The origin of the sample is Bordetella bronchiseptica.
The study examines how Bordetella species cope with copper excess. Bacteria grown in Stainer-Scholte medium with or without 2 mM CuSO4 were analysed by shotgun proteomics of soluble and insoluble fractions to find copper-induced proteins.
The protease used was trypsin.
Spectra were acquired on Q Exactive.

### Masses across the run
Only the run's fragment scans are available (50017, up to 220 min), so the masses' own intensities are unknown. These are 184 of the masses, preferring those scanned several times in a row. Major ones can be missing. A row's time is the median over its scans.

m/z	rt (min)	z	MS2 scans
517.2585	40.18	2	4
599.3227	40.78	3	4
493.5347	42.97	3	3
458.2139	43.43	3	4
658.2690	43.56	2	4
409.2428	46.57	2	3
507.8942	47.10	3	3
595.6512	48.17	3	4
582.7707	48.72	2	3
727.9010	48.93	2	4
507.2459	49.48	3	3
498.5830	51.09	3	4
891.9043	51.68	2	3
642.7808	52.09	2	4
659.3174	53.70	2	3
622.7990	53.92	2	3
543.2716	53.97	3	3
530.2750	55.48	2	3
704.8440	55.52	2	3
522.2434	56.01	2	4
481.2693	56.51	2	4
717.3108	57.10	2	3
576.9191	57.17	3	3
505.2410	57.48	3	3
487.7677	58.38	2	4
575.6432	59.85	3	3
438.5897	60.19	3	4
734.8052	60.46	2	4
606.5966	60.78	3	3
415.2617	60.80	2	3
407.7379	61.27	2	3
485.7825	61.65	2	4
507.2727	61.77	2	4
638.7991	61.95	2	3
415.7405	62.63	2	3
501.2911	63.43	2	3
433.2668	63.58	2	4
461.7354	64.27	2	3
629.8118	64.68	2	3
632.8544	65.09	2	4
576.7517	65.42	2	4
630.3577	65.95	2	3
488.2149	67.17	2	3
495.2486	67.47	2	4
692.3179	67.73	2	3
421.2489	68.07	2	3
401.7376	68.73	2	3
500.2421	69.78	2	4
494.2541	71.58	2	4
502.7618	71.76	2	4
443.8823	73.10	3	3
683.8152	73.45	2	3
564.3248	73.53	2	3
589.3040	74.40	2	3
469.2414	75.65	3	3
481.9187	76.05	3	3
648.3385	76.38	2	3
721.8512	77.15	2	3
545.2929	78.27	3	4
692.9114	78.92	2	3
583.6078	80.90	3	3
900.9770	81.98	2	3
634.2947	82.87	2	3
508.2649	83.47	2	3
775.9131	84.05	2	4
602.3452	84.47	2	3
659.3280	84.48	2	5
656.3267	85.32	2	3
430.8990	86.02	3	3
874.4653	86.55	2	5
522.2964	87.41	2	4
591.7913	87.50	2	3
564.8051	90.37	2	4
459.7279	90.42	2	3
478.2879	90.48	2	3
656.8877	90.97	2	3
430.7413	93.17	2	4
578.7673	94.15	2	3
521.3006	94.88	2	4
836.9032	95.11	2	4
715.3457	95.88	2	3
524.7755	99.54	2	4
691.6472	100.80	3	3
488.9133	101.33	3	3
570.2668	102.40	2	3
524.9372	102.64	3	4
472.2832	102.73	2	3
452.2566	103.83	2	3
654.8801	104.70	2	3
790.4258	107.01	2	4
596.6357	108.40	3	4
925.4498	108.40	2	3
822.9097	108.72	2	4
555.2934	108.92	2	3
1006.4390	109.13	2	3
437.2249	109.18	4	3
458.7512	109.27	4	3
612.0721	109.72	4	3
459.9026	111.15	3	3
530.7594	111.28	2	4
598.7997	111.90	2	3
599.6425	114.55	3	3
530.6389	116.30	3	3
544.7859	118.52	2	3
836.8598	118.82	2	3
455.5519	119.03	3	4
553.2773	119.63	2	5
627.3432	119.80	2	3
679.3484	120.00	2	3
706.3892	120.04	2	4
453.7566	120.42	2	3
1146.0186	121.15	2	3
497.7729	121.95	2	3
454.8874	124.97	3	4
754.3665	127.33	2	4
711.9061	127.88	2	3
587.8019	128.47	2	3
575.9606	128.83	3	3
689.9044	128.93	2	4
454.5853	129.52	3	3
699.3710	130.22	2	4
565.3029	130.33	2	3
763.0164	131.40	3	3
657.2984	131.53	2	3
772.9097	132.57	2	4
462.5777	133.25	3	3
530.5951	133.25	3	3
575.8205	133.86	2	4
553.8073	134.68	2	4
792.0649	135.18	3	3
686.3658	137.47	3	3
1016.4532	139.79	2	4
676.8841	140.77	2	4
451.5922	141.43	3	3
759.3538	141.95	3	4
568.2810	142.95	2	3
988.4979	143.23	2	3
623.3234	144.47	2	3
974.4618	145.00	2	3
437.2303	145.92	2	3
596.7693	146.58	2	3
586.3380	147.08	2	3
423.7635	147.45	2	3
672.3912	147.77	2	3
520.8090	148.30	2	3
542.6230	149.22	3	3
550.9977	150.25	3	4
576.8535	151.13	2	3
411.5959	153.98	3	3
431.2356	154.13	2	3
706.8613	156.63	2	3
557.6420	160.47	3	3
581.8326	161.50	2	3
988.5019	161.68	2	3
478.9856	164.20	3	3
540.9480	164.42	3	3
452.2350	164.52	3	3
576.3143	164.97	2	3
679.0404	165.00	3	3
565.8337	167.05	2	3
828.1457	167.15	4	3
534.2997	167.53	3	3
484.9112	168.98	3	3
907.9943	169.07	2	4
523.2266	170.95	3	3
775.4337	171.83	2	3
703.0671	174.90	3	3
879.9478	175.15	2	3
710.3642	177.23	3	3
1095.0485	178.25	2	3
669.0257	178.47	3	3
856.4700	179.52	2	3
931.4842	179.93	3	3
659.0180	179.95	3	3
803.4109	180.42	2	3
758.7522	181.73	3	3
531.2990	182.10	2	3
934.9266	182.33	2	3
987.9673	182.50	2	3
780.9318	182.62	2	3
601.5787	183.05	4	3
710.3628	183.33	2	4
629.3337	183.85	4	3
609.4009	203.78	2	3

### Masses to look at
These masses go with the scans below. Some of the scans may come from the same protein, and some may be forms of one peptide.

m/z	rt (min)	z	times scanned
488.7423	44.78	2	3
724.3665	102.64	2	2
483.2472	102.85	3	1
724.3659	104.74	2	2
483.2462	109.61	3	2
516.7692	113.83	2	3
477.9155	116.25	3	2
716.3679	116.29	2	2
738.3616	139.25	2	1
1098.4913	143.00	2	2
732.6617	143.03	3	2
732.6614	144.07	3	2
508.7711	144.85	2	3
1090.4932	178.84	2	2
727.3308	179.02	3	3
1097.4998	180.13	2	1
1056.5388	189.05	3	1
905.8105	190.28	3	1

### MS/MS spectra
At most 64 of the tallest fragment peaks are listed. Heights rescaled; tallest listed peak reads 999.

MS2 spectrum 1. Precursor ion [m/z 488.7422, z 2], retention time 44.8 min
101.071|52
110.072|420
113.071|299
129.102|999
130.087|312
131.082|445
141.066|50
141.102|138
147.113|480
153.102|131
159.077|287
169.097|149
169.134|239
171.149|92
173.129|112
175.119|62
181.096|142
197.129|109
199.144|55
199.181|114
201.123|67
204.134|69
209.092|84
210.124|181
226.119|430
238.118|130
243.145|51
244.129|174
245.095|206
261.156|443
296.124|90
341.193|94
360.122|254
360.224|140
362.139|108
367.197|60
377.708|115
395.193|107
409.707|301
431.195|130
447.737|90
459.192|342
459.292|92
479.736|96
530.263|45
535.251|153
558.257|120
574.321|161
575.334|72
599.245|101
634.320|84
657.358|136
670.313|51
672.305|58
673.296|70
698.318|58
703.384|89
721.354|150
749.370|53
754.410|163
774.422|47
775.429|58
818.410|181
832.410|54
Sequence: GTPM(ox)DVVNK
Probability: 0.99
Source protein: Tripartite tricarboxylate transporter family receptor (L490_3873, A0ABR4RAC9)
Identified fragments: 129.10 y1-H2O, 147.11 y1, 131.08 a2, 261.16 y2, 459.19 internal PM(ox)DV, 130.09 y1-NH3, 409.71 y7^2, 159.08 b2, 360.12 internal PM(ox)D, 818.41 y7, 244.13 y2-NH3, 754.41 y7-CH4SO, 574.32 y5, 721.35 y6, 360.22 y3, 657.36 y6-CH4SO, 238.12 b3-H2O, 558.26 internal PM(ox)DVV, 377.71 y7-CH4SO^2, 362.14 internal M(ox)DV, 599.25 b6-H2O, 479.74 prec-H2O^2, 459.29 y4, 672.31 internal PM(ox)DVVN, 698.32 b7-H2O, 243.15 y2-H2O, 141.07 b2-H2O

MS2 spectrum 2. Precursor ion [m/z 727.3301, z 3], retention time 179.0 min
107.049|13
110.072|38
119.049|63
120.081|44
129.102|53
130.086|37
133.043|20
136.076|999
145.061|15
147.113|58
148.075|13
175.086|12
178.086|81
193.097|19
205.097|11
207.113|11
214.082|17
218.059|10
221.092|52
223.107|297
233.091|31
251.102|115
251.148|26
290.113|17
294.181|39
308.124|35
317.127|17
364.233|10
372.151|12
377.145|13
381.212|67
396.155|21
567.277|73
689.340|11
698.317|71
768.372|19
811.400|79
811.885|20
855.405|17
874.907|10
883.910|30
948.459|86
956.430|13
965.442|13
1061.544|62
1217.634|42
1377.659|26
Sequence: YSYGSSGTC(cam)GVLHLMGESFK
Probability: 0.99
Source protein: Tripartite tricarboxylate transporter family receptor (L490_3873, A0ABR4RAC9)
Identified fragments: 136.08 imm(Y), 223.11 a2, 251.10 b2, 948.46 y8, 811.40 y7, 567.28 y5, 698.32 y6, 381.21 y3, 1061.54 y9, 147.11 y1, 129.10 y1-H2O, 221.09 internal YG, 120.08 imm(F), 1217.63 y11, 294.18 y2, 110.07 imm(H), 130.09 y1-NH3, 308.12 internal SYG, 233.09 b2-H2O, 883.91 y17^2, 1377.66 y12, 251.15 internal LH, 396.16 b3-H2O, 133.04 imm(C(cam)), 811.89 y15^2, 768.37 y14^2, 193.10 internal YG-CO, 290.11 internal SYG-H2O, 855.41 y16^2, 317.13 internal C(cam)GV, 145.06 internal GS, 956.43 y18-H2O^2, 965.44 y18^2, 689.34 y12^2, 364.23 internal LHL, 874.91 y17-H2O^2, 218.06 internal C(cam)G

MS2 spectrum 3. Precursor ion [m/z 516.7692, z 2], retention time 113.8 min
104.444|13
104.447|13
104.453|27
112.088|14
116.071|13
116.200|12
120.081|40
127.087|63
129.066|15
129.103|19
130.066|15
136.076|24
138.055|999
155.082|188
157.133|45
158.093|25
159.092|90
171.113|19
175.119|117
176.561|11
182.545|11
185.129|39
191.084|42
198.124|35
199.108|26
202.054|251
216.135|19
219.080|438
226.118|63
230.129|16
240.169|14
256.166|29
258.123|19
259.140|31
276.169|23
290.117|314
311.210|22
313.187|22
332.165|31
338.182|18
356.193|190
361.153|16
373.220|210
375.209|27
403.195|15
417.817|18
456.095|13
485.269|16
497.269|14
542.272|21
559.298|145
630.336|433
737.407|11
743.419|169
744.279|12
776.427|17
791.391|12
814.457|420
Sequence: AM(ox)AIAWPTR
Probability: 0.99
Source protein: Tripartite tricarboxylate transporter family receptor (L490_3873, A0ABR4RAC9)
Identified fragments: 219.08 b2, 630.34 y5, 814.46 y7, 290.12 b3, 373.22 y3, 356.19 y3-NH3, 155.08 b2-CH4SO, 743.42 y6, 559.30 y4, 175.12 y1, 159.09 imm(W), 226.12 b3-CH4SO, 157.13 internal AI-CO, 191.08 a2, 185.13 internal AI, 259.14 y2-NH3, 332.17 internal M(ox)AI, 256.17 internal AIA, 199.11 internal PT, 158.09 y1-NH3, 276.17 y2, 542.27 y4-NH3, 258.12 internal AW, 171.11 internal PT-CO, 230.13 internal AW-CO, 112.09 imm(R-NH3)

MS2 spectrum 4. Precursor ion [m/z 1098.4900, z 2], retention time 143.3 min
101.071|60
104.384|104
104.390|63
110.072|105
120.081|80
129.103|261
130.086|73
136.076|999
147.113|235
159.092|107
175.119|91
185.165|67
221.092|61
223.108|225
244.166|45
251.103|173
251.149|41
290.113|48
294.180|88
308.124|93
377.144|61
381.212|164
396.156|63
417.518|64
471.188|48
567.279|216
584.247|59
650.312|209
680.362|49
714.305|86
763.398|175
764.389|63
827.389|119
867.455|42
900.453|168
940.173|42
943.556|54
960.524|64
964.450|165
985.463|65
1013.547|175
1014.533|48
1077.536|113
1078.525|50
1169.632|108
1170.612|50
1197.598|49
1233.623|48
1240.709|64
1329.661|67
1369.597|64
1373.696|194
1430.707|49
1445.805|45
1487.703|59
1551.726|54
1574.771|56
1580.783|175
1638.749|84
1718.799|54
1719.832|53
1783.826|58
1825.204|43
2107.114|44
Compared with scan 2, the neutral mass is about 16.00 Da heavier. Shared peaks include scan 2's b2, y1, y2, y3 and y5. Moved by the same mass: that scan's y6 to 714.31, y7 to 827.39, y8 to 964.45, y9 to 1077.54, y11 to 1233.62.
Sequence: YSYGSSGTC(cam)GVLHLM(ox)GESFK
Probability: 0.99
Source protein: Tripartite tricarboxylate transporter family receptor (L490_3873, A0ABR4RAC9)
Identified fragments: 136.08 imm(Y), 129.10 y1-H2O, 147.11 y1, 223.11 a2, 567.28 y5, 650.31 y6-CH4SO, 763.40 y7-CH4SO, 251.10 b2, 900.45 y8-CH4SO, 964.45 y8, 381.21 y3, 827.39 y7, 1077.54 y9, 1169.63 y11-CH4SO, 110.07 imm(H), 308.12 internal SYG, 294.18 y2, 714.31 y6, 1638.75 y15, 120.08 imm(F), 130.09 y1-NH3, 1329.66 y12-CH4SO, 1369.60 b13, 396.16 b3-H2O, 221.09 internal YG, 1551.73 y14, 1430.71 y13-CH4SO, 1233.62 y11, 471.19 b4, 290.11 internal SYG-H2O, 251.15 internal LH

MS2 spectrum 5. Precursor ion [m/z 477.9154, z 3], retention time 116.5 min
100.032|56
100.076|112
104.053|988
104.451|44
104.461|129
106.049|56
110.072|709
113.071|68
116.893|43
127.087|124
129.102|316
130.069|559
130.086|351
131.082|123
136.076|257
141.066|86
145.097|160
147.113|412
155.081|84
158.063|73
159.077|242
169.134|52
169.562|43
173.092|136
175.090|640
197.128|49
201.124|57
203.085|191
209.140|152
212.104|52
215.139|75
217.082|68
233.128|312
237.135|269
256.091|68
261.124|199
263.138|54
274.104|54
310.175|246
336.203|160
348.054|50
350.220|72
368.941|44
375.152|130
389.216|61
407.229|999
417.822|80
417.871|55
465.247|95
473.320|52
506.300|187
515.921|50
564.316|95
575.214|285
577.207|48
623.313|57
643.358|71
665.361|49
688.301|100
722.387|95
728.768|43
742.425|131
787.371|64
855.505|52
Sequence: MATGTDIVHVPYK
Probability: 0.99
Source protein: Tripartite tricarboxylate transporter family receptor (L490_3873, A0ABR4RAC9)
Identified fragments: 407.23 y3, 104.05 imm(M), 110.07 imm(H), 175.09 a2, 147.11 y1, 130.09 y1-NH3, 129.10 y1-H2O, 233.13 internal PY-CO, 237.14 internal VH, 136.08 imm(Y), 310.18 y2, 159.08 internal TG, 261.12 internal PY, 203.09 b2, 506.30 y4, 145.10 internal AT-CO, 336.20 internal VHV, 209.14 internal VH-CO, 173.09 internal AT, 742.43 y6, 375.15 internal TGTD, 131.08 internal TG-CO, 465.25 internal DIVH, 141.07 internal TG-H2O, 155.08 internal AT-H2O, 350.22 internal IVH, 643.36 y5, 217.08 internal TD, 256.09 internal GTD-H2O, 389.22 y3-H2O, 274.10 internal GTD, 855.51 y7, 169.13 internal VP-CO, 197.13 internal VP

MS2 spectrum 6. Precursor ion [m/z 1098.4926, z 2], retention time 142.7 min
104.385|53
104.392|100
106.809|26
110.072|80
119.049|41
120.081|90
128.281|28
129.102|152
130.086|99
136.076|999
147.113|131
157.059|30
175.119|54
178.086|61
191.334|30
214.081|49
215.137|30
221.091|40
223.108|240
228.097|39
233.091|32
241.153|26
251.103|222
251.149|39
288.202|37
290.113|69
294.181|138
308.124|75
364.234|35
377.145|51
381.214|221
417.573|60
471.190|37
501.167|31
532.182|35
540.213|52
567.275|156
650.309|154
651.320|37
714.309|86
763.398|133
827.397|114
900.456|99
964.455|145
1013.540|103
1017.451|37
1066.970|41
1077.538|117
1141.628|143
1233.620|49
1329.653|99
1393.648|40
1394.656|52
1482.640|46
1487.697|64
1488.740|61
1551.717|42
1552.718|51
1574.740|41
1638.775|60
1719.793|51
Same precursor as scan 4. Shared peaks include that scan's y5, y6, y7, y8, y9, y11, y14 and y15.
Sequence: YSYGSSGTC(cam)GVLHLM(ox)GESFK
Probability: 0.95
Source protein: Tripartite tricarboxylate transporter family receptor (L490_3873, A0ABR4RAC9)
Identified fragments: 136.08 imm(Y), 223.11 a2, 251.10 b2, 381.21 y3, 567.28 y5, 650.31 y6-CH4SO, 129.10 y1-H2O, 964.46 y8, 294.18 y2, 763.40 y7-CH4SO, 147.11 y1, 1077.54 y9, 827.40 y7, 1013.54 y9-CH4SO, 1329.65 y12-CH4SO, 900.46 y8-CH4SO, 130.09 y1-NH3, 120.08 imm(F), 714.31 y6, 110.07 imm(H), 308.12 internal SYG, 290.11 internal SYG-H2O, 1638.78 y15, 540.21 b5-H2O, 1394.66 y12 isotope, 1552.72 y14 isotope, 1233.62 y11, 1482.64 b14, 1551.72 y14, 1393.65 y12, 221.09 internal YG, 251.15 internal LH, 471.19 b4, 364.23 internal LHL, 233.09 b2-H2O

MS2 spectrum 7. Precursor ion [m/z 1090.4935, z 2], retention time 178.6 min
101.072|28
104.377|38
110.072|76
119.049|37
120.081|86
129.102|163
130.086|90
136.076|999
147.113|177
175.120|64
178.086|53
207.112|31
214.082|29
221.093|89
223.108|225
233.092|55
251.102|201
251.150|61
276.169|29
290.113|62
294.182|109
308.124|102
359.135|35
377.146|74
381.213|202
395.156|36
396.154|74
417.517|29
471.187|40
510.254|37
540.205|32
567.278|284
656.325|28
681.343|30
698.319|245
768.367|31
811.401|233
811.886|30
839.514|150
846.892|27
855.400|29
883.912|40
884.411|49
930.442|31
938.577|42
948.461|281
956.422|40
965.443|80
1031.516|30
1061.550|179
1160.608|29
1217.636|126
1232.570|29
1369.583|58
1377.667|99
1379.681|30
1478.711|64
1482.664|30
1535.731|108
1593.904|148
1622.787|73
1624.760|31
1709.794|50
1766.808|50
Same neutral mass as scan 2, at another charge and at about the same time. The peaks in common include scan 2's y9, y11, y12, y14^2, y15^2, y16^2, y17^2 and y18^2.
Sequence: YSYGSSGTC(cam)GVLHLMGESFK
Probability: 0.99
Source protein: Tripartite tricarboxylate transporter family receptor (L490_3873, A0ABR4RAC9)
Identified fragments: 136.08 imm(Y), 567.28 y5, 948.46 y8, 698.32 y6, 811.40 y7, 223.11 a2, 381.21 y3, 251.10 b2, 1061.55 y9, 147.11 y1, 129.10 y1-H2O, 1217.64 y11, 294.18 y2, 1535.73 y14, 308.12 internal SYG, 1377.67 y12, 130.09 y1-NH3, 221.09 internal YG, 120.08 imm(F), 965.44 y18^2, 110.07 imm(H), 396.15 b3-H2O, 1478.71 y13, 290.11 internal SYG-H2O, 251.15 internal LH, 1369.58 b13, 233.09 b2-H2O, 1709.79 y16, 1766.81 y17, 884.41 y17^2 isotope, 471.19 b4, 883.91 y17^2, 510.25 y4, 395.16 internal SYGS, 540.21 b5-H2O, 768.37 y14^2, 930.44 y8-H2O, 811.89 y15^2, 1482.66 b14, 855.40 y16^2, 276.17 y2-H2O, 1160.61 y10, 846.89 y16-NH3^2

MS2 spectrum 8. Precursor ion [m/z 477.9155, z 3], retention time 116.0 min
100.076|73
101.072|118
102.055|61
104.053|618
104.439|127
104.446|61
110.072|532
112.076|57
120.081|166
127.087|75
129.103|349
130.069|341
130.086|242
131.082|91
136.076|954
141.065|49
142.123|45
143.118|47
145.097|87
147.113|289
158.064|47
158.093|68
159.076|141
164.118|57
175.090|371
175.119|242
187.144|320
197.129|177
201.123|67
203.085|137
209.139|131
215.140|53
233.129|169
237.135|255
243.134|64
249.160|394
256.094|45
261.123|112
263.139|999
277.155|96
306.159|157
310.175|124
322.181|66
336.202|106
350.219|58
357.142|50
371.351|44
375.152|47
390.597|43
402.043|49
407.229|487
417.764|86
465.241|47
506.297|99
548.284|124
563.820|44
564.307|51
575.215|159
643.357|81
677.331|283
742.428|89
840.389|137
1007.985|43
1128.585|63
The same precursor as scan 5. Shared peaks include scan 5's b2, y1, y2, y3, y4, y5 and y6.
Sequence: MATGTDIVHVPYK
Probability: 0.99
Source protein: Tripartite tricarboxylate transporter family receptor (L490_3873, A0ABR4RAC9)
Identified fragments: 136.08 imm(Y), 104.05 imm(M), 110.07 imm(H), 407.23 y3, 175.09 a2, 129.10 y1-H2O, 147.11 y1, 130.09 y1-NH3, 203.09 b2, 310.18 y2, 336.20 internal VHV, 506.30 y4, 742.43 y6, 643.36 y5, 322.18 y5^2, 350.22 internal IVH, 375.15 internal TGTD

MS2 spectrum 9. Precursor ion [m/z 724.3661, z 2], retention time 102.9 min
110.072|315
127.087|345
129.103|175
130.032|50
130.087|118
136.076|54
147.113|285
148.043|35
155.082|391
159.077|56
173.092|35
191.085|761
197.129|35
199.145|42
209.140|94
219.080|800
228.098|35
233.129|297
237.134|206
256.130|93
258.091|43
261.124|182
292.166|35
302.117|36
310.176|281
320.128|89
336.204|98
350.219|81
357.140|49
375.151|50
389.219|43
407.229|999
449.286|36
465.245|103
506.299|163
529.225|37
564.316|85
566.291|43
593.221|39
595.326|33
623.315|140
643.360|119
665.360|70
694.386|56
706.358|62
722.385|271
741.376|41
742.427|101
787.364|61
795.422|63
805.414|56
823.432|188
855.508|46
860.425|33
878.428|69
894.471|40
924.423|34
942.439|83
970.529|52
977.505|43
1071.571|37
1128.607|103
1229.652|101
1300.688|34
Relative to scan 8, the neutral mass is about 15.99 Da heavier. Recurring here: that scan's y1, y2, y3, y4, y5 and y6. Shifted by that mass: scan 8's b2 to 219.08.
Sequence: M(ox)ATGTDIVHVPYK
Probability: 0.99
Source protein: Tripartite tricarboxylate transporter family receptor (L490_3873, A0ABR4RAC9)
Identified fragments: 407.23 y3, 219.08 b2, 191.09 a2, 155.08 b2-CH4SO, 110.07 imm(H), 233.13 internal PY-CO, 147.11 y1, 310.18 y2, 237.13 internal VH, 261.12 internal PY, 129.10 y1-H2O, 506.30 y4, 643.36 y5, 130.09 y1-NH3, 1128.61 y10, 465.25 internal DIVH, 742.43 y6, 1229.65 y11, 336.20 internal VHV, 209.14 internal VH-CO, 256.13 b3-CH4SO, 320.13 b3, 942.44 b9, 350.22 internal IVH, 787.36 b8-H2O, 159.08 internal TG, 136.08 imm(Y), 970.53 y8, 375.15 internal TGTD, 855.51 y7, 389.22 y3-H2O, 977.51 b10-CH4SO, 741.38 b8-CH4SO, 593.22 b6, 1071.57 y9, 529.23 b6-CH4SO, 449.29 internal IVHV, 302.12 b3-H2O, 197.13 internal VP, 173.09 internal AT, 292.17 y2-H2O, 1300.69 y12, 924.42 b9-H2O

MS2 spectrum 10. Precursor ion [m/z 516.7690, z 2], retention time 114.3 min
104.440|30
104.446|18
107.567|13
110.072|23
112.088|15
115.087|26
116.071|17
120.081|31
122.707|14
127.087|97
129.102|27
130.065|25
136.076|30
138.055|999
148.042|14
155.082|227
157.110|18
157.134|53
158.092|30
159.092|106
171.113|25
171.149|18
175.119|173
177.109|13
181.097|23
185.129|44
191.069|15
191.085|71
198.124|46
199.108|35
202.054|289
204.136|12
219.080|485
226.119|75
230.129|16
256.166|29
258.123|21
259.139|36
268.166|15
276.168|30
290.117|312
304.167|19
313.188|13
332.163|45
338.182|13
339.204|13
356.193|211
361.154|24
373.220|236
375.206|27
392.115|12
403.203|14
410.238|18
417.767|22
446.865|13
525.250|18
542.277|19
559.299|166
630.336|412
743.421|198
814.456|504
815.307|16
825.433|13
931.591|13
The same precursor as scan 3. Recurring here: that scan's b3, y1, y2, y3, y4, y5, y6 and y7.
Sequence: AM(ox)AIAWPTR
Probability: 0.99
Source protein: Tripartite tricarboxylate transporter family receptor (L490_3873, A0ABR4RAC9)
Identified fragments: 814.46 y7, 219.08 b2, 630.34 y5, 290.12 b3, 373.22 y3, 155.08 b2-CH4SO, 356.19 y3-NH3, 743.42 y6, 175.12 y1, 559.30 y4, 159.09 imm(W), 226.12 b3-CH4SO, 191.09 a2, 157.13 internal AI-CO, 332.16 internal M(ox)AI, 185.13 internal AI, 259.14 y2-NH3, 199.11 internal PT, 276.17 y2, 158.09 y1-NH3, 256.17 internal AIA, 375.21 a4, 171.11 internal PT-CO, 181.10 internal PT-H2O, 258.12 internal AW, 542.28 y4-NH3, 410.24 b5-CH4SO, 157.11 y1-H2O, 230.13 internal AW-CO, 112.09 imm(R-NH3), 403.20 b4, 339.20 b4-CH4SO

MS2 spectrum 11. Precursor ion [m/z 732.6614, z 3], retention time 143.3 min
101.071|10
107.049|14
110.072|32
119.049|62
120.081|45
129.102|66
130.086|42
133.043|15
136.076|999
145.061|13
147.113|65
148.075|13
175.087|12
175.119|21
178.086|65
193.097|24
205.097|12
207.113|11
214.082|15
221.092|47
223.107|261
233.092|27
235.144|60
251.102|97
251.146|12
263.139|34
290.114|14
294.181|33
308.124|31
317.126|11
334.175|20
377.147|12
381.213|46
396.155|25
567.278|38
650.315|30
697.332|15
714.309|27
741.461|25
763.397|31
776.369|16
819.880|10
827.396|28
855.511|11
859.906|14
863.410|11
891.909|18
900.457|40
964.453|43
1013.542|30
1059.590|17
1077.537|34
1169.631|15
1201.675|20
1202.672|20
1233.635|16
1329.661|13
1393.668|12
The same neutral mass as scan 4, at another charge and at about the same time. Recurring here: scan 4's y2, y3, y5, y6, y7, y8, y9 and y11.
Sequence: YSYGSSGTC(cam)GVLHLM(ox)GESFK
Probability: 0.99
Source protein: Tripartite tricarboxylate transporter family receptor (L490_3873, A0ABR4RAC9)
Identified fragments: 136.08 imm(Y), 223.11 a2, 251.10 b2, 129.10 y1-H2O, 147.11 y1, 221.09 internal YG, 381.21 y3, 120.08 imm(F), 964.45 y8, 130.09 y1-NH3, 900.46 y8-CH4SO, 567.28 y5, 1077.54 y9, 294.18 y2, 110.07 imm(H), 308.12 internal SYG, 763.40 y7-CH4SO, 650.32 y6-CH4SO, 1013.54 y9-CH4SO, 827.40 y7, 233.09 b2-H2O, 714.31 y6, 396.16 b3-H2O, 193.10 internal YG-CO, 891.91 y17^2, 776.37 y14^2, 1233.64 y11, 1169.63 y11-CH4SO, 697.33 y12^2, 133.04 imm(C(cam)), 290.11 internal SYG-H2O, 859.91 y17-CH4SO^2, 1329.66 y12-CH4SO, 145.06 internal GS, 1393.67 y12, 317.13 internal C(cam)GV, 819.88 y15^2

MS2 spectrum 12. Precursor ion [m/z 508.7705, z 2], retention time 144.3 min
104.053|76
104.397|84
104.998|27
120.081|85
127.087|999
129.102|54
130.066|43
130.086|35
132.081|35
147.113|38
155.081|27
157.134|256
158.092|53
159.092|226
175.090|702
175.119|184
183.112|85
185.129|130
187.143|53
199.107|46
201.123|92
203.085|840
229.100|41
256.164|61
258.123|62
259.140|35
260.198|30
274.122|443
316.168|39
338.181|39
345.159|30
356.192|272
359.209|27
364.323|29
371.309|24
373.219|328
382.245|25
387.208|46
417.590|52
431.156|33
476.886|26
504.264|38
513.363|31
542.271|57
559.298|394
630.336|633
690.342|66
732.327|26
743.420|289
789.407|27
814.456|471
Against scan 10, this peptide measures about 16.00 Da lighter. Recurring here: scan 10's y1, y3, y4, y5, y6 and y7. Moved by the same mass: that scan's b2 to 203.09, b3 to 274.12, b4 to 387.21.
Sequence: AMAIAWPTR
Probability: 0.99
Source protein: Tripartite tricarboxylate transporter family receptor (L490_3873, A0ABR4RAC9)
Identified fragments: 203.09 b2, 175.09 a2, 630.34 y5, 814.46 y7, 274.12 b3, 559.30 y4, 373.22 y3, 743.42 y6, 356.19 y3-NH3, 157.13 internal AI-CO, 159.09 imm(W), 175.12 y1, 185.13 internal AI, 104.05 imm(M), 258.12 internal AW, 256.16 internal AIA, 542.27 y4-NH3, 158.09 y1-NH3, 199.11 internal PT, 387.21 b4, 316.17 internal MAI, 259.14 y2-NH3, 359.21 a4

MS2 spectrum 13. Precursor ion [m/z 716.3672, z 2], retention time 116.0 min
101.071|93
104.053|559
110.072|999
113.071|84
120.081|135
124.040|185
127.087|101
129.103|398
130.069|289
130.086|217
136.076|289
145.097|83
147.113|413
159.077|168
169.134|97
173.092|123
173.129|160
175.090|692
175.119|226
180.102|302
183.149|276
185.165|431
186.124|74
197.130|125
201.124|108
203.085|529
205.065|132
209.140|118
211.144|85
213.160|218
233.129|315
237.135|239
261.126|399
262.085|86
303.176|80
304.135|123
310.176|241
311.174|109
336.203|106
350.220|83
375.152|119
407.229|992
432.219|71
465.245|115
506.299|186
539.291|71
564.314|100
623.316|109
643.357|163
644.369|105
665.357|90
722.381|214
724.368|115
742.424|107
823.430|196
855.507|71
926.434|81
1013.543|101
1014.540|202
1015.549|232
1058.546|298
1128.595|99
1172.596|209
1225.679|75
The same neutral mass as scan 5, at another charge and at about the same time. The peaks in common include that scan's b2, y1, y2, y3, y4, y5, y6 and y7.
Sequence: MATGTDIVHVPYK
Probability: 0.99
Source protein: Tripartite tricarboxylate transporter family receptor (L490_3873, A0ABR4RAC9)
Identified fragments: 110.07 imm(H), 407.23 y3, 175.09 a2, 104.05 imm(M), 203.09 b2, 185.17 internal IV-CO, 147.11 y1, 261.13 internal PY, 129.10 y1-H2O, 233.13 internal PY-CO, 136.08 imm(Y), 310.18 y2, 237.14 internal VH, 213.16 internal IV, 130.09 y1-NH3, 506.30 y4, 159.08 internal TG, 643.36 y5, 197.13 internal VP, 304.14 b3, 173.09 internal AT, 375.15 internal TGTD, 209.14 internal VH-CO, 465.25 internal DIVH, 742.42 y6, 336.20 internal VHV, 1128.60 y10, 169.13 internal VP-CO, 145.10 internal AT-CO, 350.22 internal IVH, 926.43 b9, 855.51 y7

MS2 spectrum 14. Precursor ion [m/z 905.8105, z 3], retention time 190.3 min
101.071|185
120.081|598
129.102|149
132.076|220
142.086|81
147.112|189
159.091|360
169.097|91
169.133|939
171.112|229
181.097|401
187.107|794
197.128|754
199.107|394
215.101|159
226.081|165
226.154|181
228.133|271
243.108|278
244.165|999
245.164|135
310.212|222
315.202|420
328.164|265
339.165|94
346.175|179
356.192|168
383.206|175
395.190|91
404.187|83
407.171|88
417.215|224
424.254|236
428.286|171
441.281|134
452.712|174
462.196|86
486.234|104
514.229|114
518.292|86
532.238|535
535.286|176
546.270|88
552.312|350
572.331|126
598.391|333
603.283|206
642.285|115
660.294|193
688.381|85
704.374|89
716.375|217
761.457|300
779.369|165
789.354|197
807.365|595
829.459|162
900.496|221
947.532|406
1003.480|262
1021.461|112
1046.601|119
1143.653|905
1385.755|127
Sequence: DVPTFADAGFPVLNQPVWYGLLAPK
Probability: 0.99
Source protein: Tripartite tricarboxylate transporter family receptor (L490_3873, A0ABR4RAC9)
Identified fragments: 244.17 y2, 1143.65 y10, 187.11 a2, 120.08 imm(F), 532.24 internal PTFAD, 315.20 y3, 947.53 y8, 159.09 imm(W), 552.31 internal PVLNQ, 598.39 y6, 761.46 y7, 328.16 internal PTF-H2O, 424.25 internal PVLN, 417.22 internal PTFA, 310.21 internal PVL, 716.38 internal PVWYGL, 147.11 y1, 101.07 imm(Q), 226.15 y2-H2O, 346.18 internal PTF, 383.21 internal PVW, 428.29 y4, 356.19 internal LNQ, 215.10 b2, 129.10 y1-H2O, 1385.76 y12, 572.33 y10^2, 1046.60 y9, 1021.46 b10, 395.19 b4-H2O, 546.27 internal PVWY, 407.17 internal WYG

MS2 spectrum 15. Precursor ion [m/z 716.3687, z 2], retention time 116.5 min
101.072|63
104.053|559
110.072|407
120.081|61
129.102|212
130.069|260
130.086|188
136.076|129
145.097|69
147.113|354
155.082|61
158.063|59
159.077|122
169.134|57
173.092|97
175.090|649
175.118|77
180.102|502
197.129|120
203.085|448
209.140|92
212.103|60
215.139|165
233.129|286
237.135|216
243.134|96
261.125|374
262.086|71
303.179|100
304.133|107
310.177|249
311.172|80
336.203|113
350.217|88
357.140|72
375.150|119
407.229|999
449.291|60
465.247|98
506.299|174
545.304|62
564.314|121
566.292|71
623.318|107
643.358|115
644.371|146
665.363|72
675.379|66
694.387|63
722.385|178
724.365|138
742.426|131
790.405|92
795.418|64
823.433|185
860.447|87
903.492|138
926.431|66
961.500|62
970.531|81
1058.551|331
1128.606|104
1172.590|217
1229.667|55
The same neutral mass as scan 5, at another charge and at about the same time. Shared peaks include scan 5's b2, y1, y2, y3, y4, y5 and y6.
Sequence: MATGTDIVHVPYK
Probability: 0.99
Source protein: Tripartite tricarboxylate transporter family receptor (L490_3873, A0ABR4RAC9)
Identified fragments: 407.23 y3, 175.09 a2, 104.05 imm(M), 203.09 b2, 110.07 imm(H), 147.11 y1, 310.18 y2, 237.14 internal VH, 129.10 y1-H2O, 130.09 y1-NH3, 506.30 y4, 742.43 y6, 136.08 imm(Y), 159.08 internal TG, 197.13 internal VP, 375.15 internal TGTD, 643.36 y5, 336.20 internal VHV, 304.13 b3, 1128.61 y10, 465.25 internal DIVH, 173.09 internal AT, 209.14 internal VH-CO, 350.22 internal IVH, 970.53 y8, 145.10 internal AT-CO, 155.08 internal AT-H2O, 449.29 internal IVHV, 169.13 internal VP-CO
Probably co-isolated: IM(ox)NPTTDVLEQR, 2+, precursor 716.86. Ions: 175.12 y1, 261.13 b2, 303.18 y2, 545.30 y4, 644.37 y5, 860.45 y7, 961.50 y8, 1058.55 y9, 1172.59 y10

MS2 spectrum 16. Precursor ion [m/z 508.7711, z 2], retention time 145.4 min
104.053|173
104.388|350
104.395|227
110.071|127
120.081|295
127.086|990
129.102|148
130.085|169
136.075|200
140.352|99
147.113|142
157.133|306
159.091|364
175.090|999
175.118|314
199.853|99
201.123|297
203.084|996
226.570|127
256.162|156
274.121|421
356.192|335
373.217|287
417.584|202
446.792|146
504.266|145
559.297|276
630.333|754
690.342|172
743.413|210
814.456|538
Same precursor as scan 12. Recurring here: that scan's b2, b3, y1, y3, y4, y5, y6 and y7.
Sequence: AMAIAWPTR
Probability: 0.99
Source protein: Tripartite tricarboxylate transporter family receptor (L490_3873, A0ABR4RAC9)
Identified fragments: 175.09 a2, 203.08 b2, 630.33 y5, 814.46 y7, 274.12 b3, 159.09 imm(W), 356.19 y3-NH3, 175.12 y1, 373.22 y3, 559.30 y4, 743.41 y6, 104.05 imm(M), 256.16 internal AIA

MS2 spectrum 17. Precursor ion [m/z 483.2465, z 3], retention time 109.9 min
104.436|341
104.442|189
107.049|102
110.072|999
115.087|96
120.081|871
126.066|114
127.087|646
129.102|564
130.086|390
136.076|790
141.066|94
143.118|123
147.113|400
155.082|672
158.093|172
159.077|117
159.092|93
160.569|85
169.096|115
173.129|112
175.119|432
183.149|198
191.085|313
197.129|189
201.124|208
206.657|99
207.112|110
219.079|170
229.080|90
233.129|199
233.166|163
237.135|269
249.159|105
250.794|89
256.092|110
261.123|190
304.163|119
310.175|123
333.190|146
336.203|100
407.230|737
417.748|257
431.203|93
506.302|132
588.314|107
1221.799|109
The same neutral mass as scan 9, at another charge, but 7 min later. Recurring here: scan 9's b2, y1, y2, y3 and y4.
Sequence: M(ox)ATGTDIVHVPYK
Probability: 0.90
Source protein: Tripartite tricarboxylate transporter family receptor (L490_3873, A0ABR4RAC9)
Identified fragments: 110.07 imm(H), 136.08 imm(Y), 407.23 y3, 155.08 b2-CH4SO, 129.10 y1-H2O, 147.11 y1, 130.09 y1-NH3, 191.09 a2, 219.08 b2, 506.30 y4, 310.18 y2, 336.20 internal VHV

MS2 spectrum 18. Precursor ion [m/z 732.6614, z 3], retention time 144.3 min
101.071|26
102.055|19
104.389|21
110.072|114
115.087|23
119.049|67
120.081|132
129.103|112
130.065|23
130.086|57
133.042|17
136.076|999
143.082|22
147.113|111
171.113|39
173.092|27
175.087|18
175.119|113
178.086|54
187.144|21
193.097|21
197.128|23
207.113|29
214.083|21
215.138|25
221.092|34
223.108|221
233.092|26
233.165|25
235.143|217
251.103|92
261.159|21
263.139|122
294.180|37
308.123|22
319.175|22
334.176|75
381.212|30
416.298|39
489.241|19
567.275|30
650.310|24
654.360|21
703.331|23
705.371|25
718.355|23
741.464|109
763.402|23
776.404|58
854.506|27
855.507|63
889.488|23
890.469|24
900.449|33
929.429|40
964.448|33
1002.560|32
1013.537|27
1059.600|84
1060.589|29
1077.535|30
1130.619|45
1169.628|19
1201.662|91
Same precursor as scan 11. The peaks in common include scan 11's b2, y1, y2, y3, y5, y8 and y9.
Sequence: YSYGSSGTC(cam)GVLHLM(ox)GESFK
Probability: 0.90
Source protein: Tripartite tricarboxylate transporter family receptor (L490_3873, A0ABR4RAC9)
Identified fragments: 136.08 imm(Y), 223.11 a2, 120.08 imm(F), 110.07 imm(H), 129.10 y1-H2O, 147.11 y1, 251.10 b2, 130.09 y1-NH3, 294.18 y2, 221.09 internal YG, 900.45 y8-CH4SO, 964.45 y8, 567.28 y5, 381.21 y3, 1077.54 y9, 1013.54 y9-CH4SO, 233.09 b2-H2O, 650.31 y6-CH4SO, 308.12 internal SYG, 193.10 internal YG-CO, 102.06 imm(E), 1169.63 y11-CH4SO, 133.04 imm(C(cam))

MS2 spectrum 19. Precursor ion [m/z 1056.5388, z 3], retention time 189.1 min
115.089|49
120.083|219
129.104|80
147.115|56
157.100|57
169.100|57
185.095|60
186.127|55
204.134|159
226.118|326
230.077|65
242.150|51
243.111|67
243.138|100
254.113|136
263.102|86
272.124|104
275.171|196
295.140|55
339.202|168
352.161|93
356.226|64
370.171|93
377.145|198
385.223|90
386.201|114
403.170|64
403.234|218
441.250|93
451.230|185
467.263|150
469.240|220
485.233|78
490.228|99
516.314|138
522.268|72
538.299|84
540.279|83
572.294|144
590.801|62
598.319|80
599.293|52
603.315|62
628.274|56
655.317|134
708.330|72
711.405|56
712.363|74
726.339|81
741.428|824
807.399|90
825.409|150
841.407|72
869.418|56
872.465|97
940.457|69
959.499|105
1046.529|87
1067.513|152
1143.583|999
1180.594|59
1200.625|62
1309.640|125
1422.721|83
Sequence: GSGPAVADAVGGQIELIFDNLPSSMPQIQAGK
Probability: 0.99
Source protein: Tripartite tricarboxylate transporter family receptor (L490_3873, A0ABR4RAC9)
Identified fragments: 1143.58 y11, 741.43 y7, 226.12 internal PQ, 469.24 b6, 120.08 imm(F), 403.23 y4, 377.15 internal FDN, 275.17 y3, 451.23 b6-H2O, 339.20 internal PQI, 204.13 y2, 1067.51 b13, 467.26 internal PQIQ, 825.41 b10, 572.29 y11^2, 516.31 y5, 254.11 internal PSS-H2O, 1309.64 b15, 386.20 y4-NH3, 959.50 y9, 272.12 internal PSS, 490.23 internal IFDN, 872.47 y8, 352.16 b5-H2O, 370.17 b5, 807.40 b10-H2O, 1046.53 y10, 263.10 internal FD, 538.30 internal PQIQA, 540.28 b7, 1422.72 b16, 726.34 b9, 708.33 b9-H2O, 522.27 b7-H2O, 230.08 internal DN, 1180.59 b14, 147.12 y1, 628.27 internal PSSMPQ, 242.15 internal QI

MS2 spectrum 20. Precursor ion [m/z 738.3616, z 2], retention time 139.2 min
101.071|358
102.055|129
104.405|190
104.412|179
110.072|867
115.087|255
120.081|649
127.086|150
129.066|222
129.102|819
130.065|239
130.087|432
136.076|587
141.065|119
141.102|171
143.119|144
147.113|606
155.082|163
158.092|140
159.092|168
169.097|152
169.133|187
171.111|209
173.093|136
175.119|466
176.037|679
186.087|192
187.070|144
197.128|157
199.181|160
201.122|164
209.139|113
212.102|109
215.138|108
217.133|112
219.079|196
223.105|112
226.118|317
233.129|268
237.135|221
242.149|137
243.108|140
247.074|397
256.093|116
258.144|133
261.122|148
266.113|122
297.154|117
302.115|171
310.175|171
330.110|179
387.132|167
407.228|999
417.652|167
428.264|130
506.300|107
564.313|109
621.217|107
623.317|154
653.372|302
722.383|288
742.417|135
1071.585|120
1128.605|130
Against scan 17, this peptide measures about 27.99 Da heavier. The peaks in common include scan 17's y1, y2, y3 and y4. Moved by the same mass: scan 17's b2 to 247.07.
Sequence: (fo)-M(ox)ATGTDIVHVPYK
Probability: 0.90
Source protein: Tripartite tricarboxylate transporter family receptor (L490_3873, A0ABR4RAC9)
Identified fragments: 407.23 y3, 110.07 imm(H), 129.10 y1-H2O, 176.04 b1, 147.11 y1, 136.08 imm(Y), 130.09 y1-NH3, 247.07 b2, 219.08 a2, 330.11 b3-H2O, 310.18 y2, 387.13 b4-H2O, 742.42 y6, 1128.61 y10, 1071.59 y9, 506.30 y4, 621.22 b6

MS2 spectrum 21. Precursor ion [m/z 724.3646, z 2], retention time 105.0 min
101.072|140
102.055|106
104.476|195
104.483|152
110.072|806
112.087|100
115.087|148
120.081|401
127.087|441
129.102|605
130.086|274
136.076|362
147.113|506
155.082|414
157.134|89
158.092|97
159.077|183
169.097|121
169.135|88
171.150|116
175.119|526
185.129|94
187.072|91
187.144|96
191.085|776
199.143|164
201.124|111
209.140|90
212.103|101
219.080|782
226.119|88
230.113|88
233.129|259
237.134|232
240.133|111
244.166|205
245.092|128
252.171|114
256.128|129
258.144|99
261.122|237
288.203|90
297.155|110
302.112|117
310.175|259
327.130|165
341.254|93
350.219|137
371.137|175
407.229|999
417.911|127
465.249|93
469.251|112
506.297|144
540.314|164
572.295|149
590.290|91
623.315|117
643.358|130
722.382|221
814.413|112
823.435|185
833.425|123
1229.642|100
Same precursor as scan 9, but 2 min later. Recurring here: scan 9's b2, y1, y2, y3, y4, y5 and y11.
Sequence: M(ox)ATGTDIVHVPYK
Probability: 0.99
Source protein: Tripartite tricarboxylate transporter family receptor (L490_3873, A0ABR4RAC9)
Identified fragments: 407.23 y3, 110.07 imm(H), 219.08 b2, 191.09 a2, 129.10 y1-H2O, 147.11 y1, 155.08 b2-CH4SO, 136.08 imm(Y), 130.09 y1-NH3, 310.18 y2, 506.30 y4, 350.22 internal IVH, 643.36 y5, 256.13 b3-CH4SO, 212.10 internal ATG-H2O, 1229.64 y11, 465.25 internal DIVH, 230.11 internal ATG

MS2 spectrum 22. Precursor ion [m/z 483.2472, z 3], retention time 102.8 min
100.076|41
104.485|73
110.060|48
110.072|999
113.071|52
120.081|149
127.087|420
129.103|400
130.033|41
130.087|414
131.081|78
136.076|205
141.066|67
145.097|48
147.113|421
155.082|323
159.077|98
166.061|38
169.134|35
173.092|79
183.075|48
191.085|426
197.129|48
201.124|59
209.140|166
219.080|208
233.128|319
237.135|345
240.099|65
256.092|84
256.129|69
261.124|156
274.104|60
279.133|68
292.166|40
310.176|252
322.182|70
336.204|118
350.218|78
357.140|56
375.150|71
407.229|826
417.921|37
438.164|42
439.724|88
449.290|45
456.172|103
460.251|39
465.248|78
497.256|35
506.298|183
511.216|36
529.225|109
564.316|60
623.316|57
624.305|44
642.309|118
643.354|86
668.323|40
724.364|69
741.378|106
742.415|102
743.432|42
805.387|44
Same precursor as scan 17, but 7 min earlier. Shared peaks include that scan's b2, y1, y2, y3 and y4.
Sequence: M(ox)ATGTDIVHVPYK
Probability: 0.99
Source protein: Tripartite tricarboxylate transporter family receptor (L490_3873, A0ABR4RAC9)
Identified fragments: 110.07 imm(H), 407.23 y3, 191.09 a2, 147.11 y1, 130.09 y1-NH3, 129.10 y1-H2O, 237.14 internal VH, 155.08 b2-CH4SO, 233.13 internal PY-CO, 310.18 y2, 219.08 b2, 136.08 imm(Y), 506.30 y4, 209.14 internal VH-CO, 261.12 internal PY, 642.31 b12-H2O^2, 336.20 internal VHV, 529.23 b6-CH4SO, 741.38 b8-CH4SO, 159.08 internal TG, 643.35 y5, 256.09 internal GTD-H2O, 173.09 internal AT, 131.08 internal TG-CO, 465.25 internal DIVH, 350.22 internal IVH, 375.15 internal TGTD, 322.18 y5^2, 724.36 prec^2, 256.13 b3-CH4SO, 141.07 internal TG-H2O, 274.10 internal GTD, 197.13 internal VP, 145.10 internal AT-CO, 449.29 internal IVHV, 292.17 y2-H2O, 169.13 internal VP-CO

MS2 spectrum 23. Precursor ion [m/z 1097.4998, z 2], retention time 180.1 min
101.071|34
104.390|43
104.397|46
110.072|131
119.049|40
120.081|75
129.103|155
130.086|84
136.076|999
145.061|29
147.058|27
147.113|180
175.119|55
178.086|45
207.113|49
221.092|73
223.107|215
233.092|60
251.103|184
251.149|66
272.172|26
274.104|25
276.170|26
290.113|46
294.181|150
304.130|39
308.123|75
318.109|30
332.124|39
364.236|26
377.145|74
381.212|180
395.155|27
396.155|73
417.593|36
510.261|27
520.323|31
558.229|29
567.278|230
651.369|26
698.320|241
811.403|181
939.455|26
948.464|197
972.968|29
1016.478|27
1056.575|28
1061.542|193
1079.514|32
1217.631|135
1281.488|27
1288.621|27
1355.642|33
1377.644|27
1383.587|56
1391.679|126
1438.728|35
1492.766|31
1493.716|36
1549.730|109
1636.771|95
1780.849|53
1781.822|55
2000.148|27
Compared with scan 7, the neutral mass is about 14.01 Da heavier. The peaks in common include scan 7's y3, y4, y5, y6, y7, y8, y9 and y11. Moved by the same mass: scan 7's b13 to 1383.59, y12 to 1391.68, y14 to 1549.73, y17 to 1780.85.
Sequence: YSYGSSGTC(pam)GVLHLMGESFK
Probability: 0.90
Source protein: Tripartite tricarboxylate transporter family receptor (L490_3873, A0ABR4RAC9)
Identified fragments: 136.08 imm(Y), 698.32 y6, 567.28 y5, 223.11 a2, 948.46 y8, 1061.54 y9, 251.10 b2, 811.40 y7, 381.21 y3, 147.11 y1, 129.10 y1-H2O, 294.18 y2, 1217.63 y11, 110.07 imm(H), 1391.68 y12, 1549.73 y14, 1636.77 y15, 130.09 y1-NH3, 120.08 imm(F), 308.12 internal SYG, 396.16 b3-H2O, 221.09 internal YG, 251.15 internal LH, 233.09 b2-H2O, 1383.59 b13, 1780.85 y17, 290.11 internal SYG-H2O, 558.23 b5, 145.06 internal GS, 510.26 y4, 395.16 internal SYGS, 276.17 y2-H2O, 364.24 internal LHL, 274.10 internal GES

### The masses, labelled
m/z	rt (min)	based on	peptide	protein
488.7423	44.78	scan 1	GTPM(ox)DVVNK	Tripartite tricarboxylate transporter family receptor (A0ABR4RAC9)
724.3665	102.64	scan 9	M(ox)ATGTDIVHVPYK	Tripartite tricarboxylate transporter family receptor (A0ABR4RAC9)
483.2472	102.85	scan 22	M(ox)ATGTDIVHVPYK	Tripartite tricarboxylate transporter family receptor (A0ABR4RAC9)
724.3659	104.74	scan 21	M(ox)ATGTDIVHVPYK	Tripartite tricarboxylate transporter family receptor (A0ABR4RAC9)
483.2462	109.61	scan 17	M(ox)ATGTDIVHVPYK	Tripartite tricarboxylate transporter family receptor (A0ABR4RAC9)
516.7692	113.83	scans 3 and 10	AM(ox)AIAWPTR	Tripartite tricarboxylate transporter family receptor (A0ABR4RAC9)
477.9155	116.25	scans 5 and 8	MATGTDIVHVPYK	Tripartite tricarboxylate transporter family receptor (A0ABR4RAC9)
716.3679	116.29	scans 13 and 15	MATGTDIVHVPYK	Tripartite tricarboxylate transporter family receptor (A0ABR4RAC9)
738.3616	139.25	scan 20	(fo)-M(ox)ATGTDIVHVPYK	Tripartite tricarboxylate transporter family receptor (A0ABR4RAC9)
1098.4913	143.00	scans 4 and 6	YSYGSSGTC(cam)GVLHLM(ox)GESFK	Tripartite tricarboxylate transporter family receptor (A0ABR4RAC9)
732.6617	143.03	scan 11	YSYGSSGTC(cam)GVLHLM(ox)GESFK	Tripartite tricarboxylate transporter family receptor (A0ABR4RAC9)
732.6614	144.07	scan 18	YSYGSSGTC(cam)GVLHLM(ox)GESFK	Tripartite tricarboxylate transporter family receptor (A0ABR4RAC9)
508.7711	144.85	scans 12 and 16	AMAIAWPTR	Tripartite tricarboxylate transporter family receptor (A0ABR4RAC9)
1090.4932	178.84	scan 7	YSYGSSGTC(cam)GVLHLMGESFK	Tripartite tricarboxylate transporter family receptor (A0ABR4RAC9)
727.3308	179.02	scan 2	YSYGSSGTC(cam)GVLHLMGESFK	Tripartite tricarboxylate transporter family receptor (A0ABR4RAC9)
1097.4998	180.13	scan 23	YSYGSSGTC(pam)GVLHLMGESFK	Tripartite tricarboxylate transporter family receptor (A0ABR4RAC9)
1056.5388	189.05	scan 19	GSGPAVADAVGGQIELIFDNLPSSMPQIQAGK	Tripartite tricarboxylate transporter family receptor (A0ABR4RAC9)
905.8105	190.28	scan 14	DVPTFADAGFPVLNQPVWYGLLAPK	Tripartite tricarboxylate transporter family receptor (A0ABR4RAC9)

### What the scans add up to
- Scans 1, 2, 3, 4, 5, 6, 7, 8, 9, 10, 11, 12, 13, 14, 15, 16, 17, 18, 19, 20, 21, 22 and 23: 6 peptides of Tripartite tricarboxylate transporter family receptor (L490_3873, A0ABR4RAC9). These scans cover residues 157-221, 224-232 and 238-271 of its 327 residues.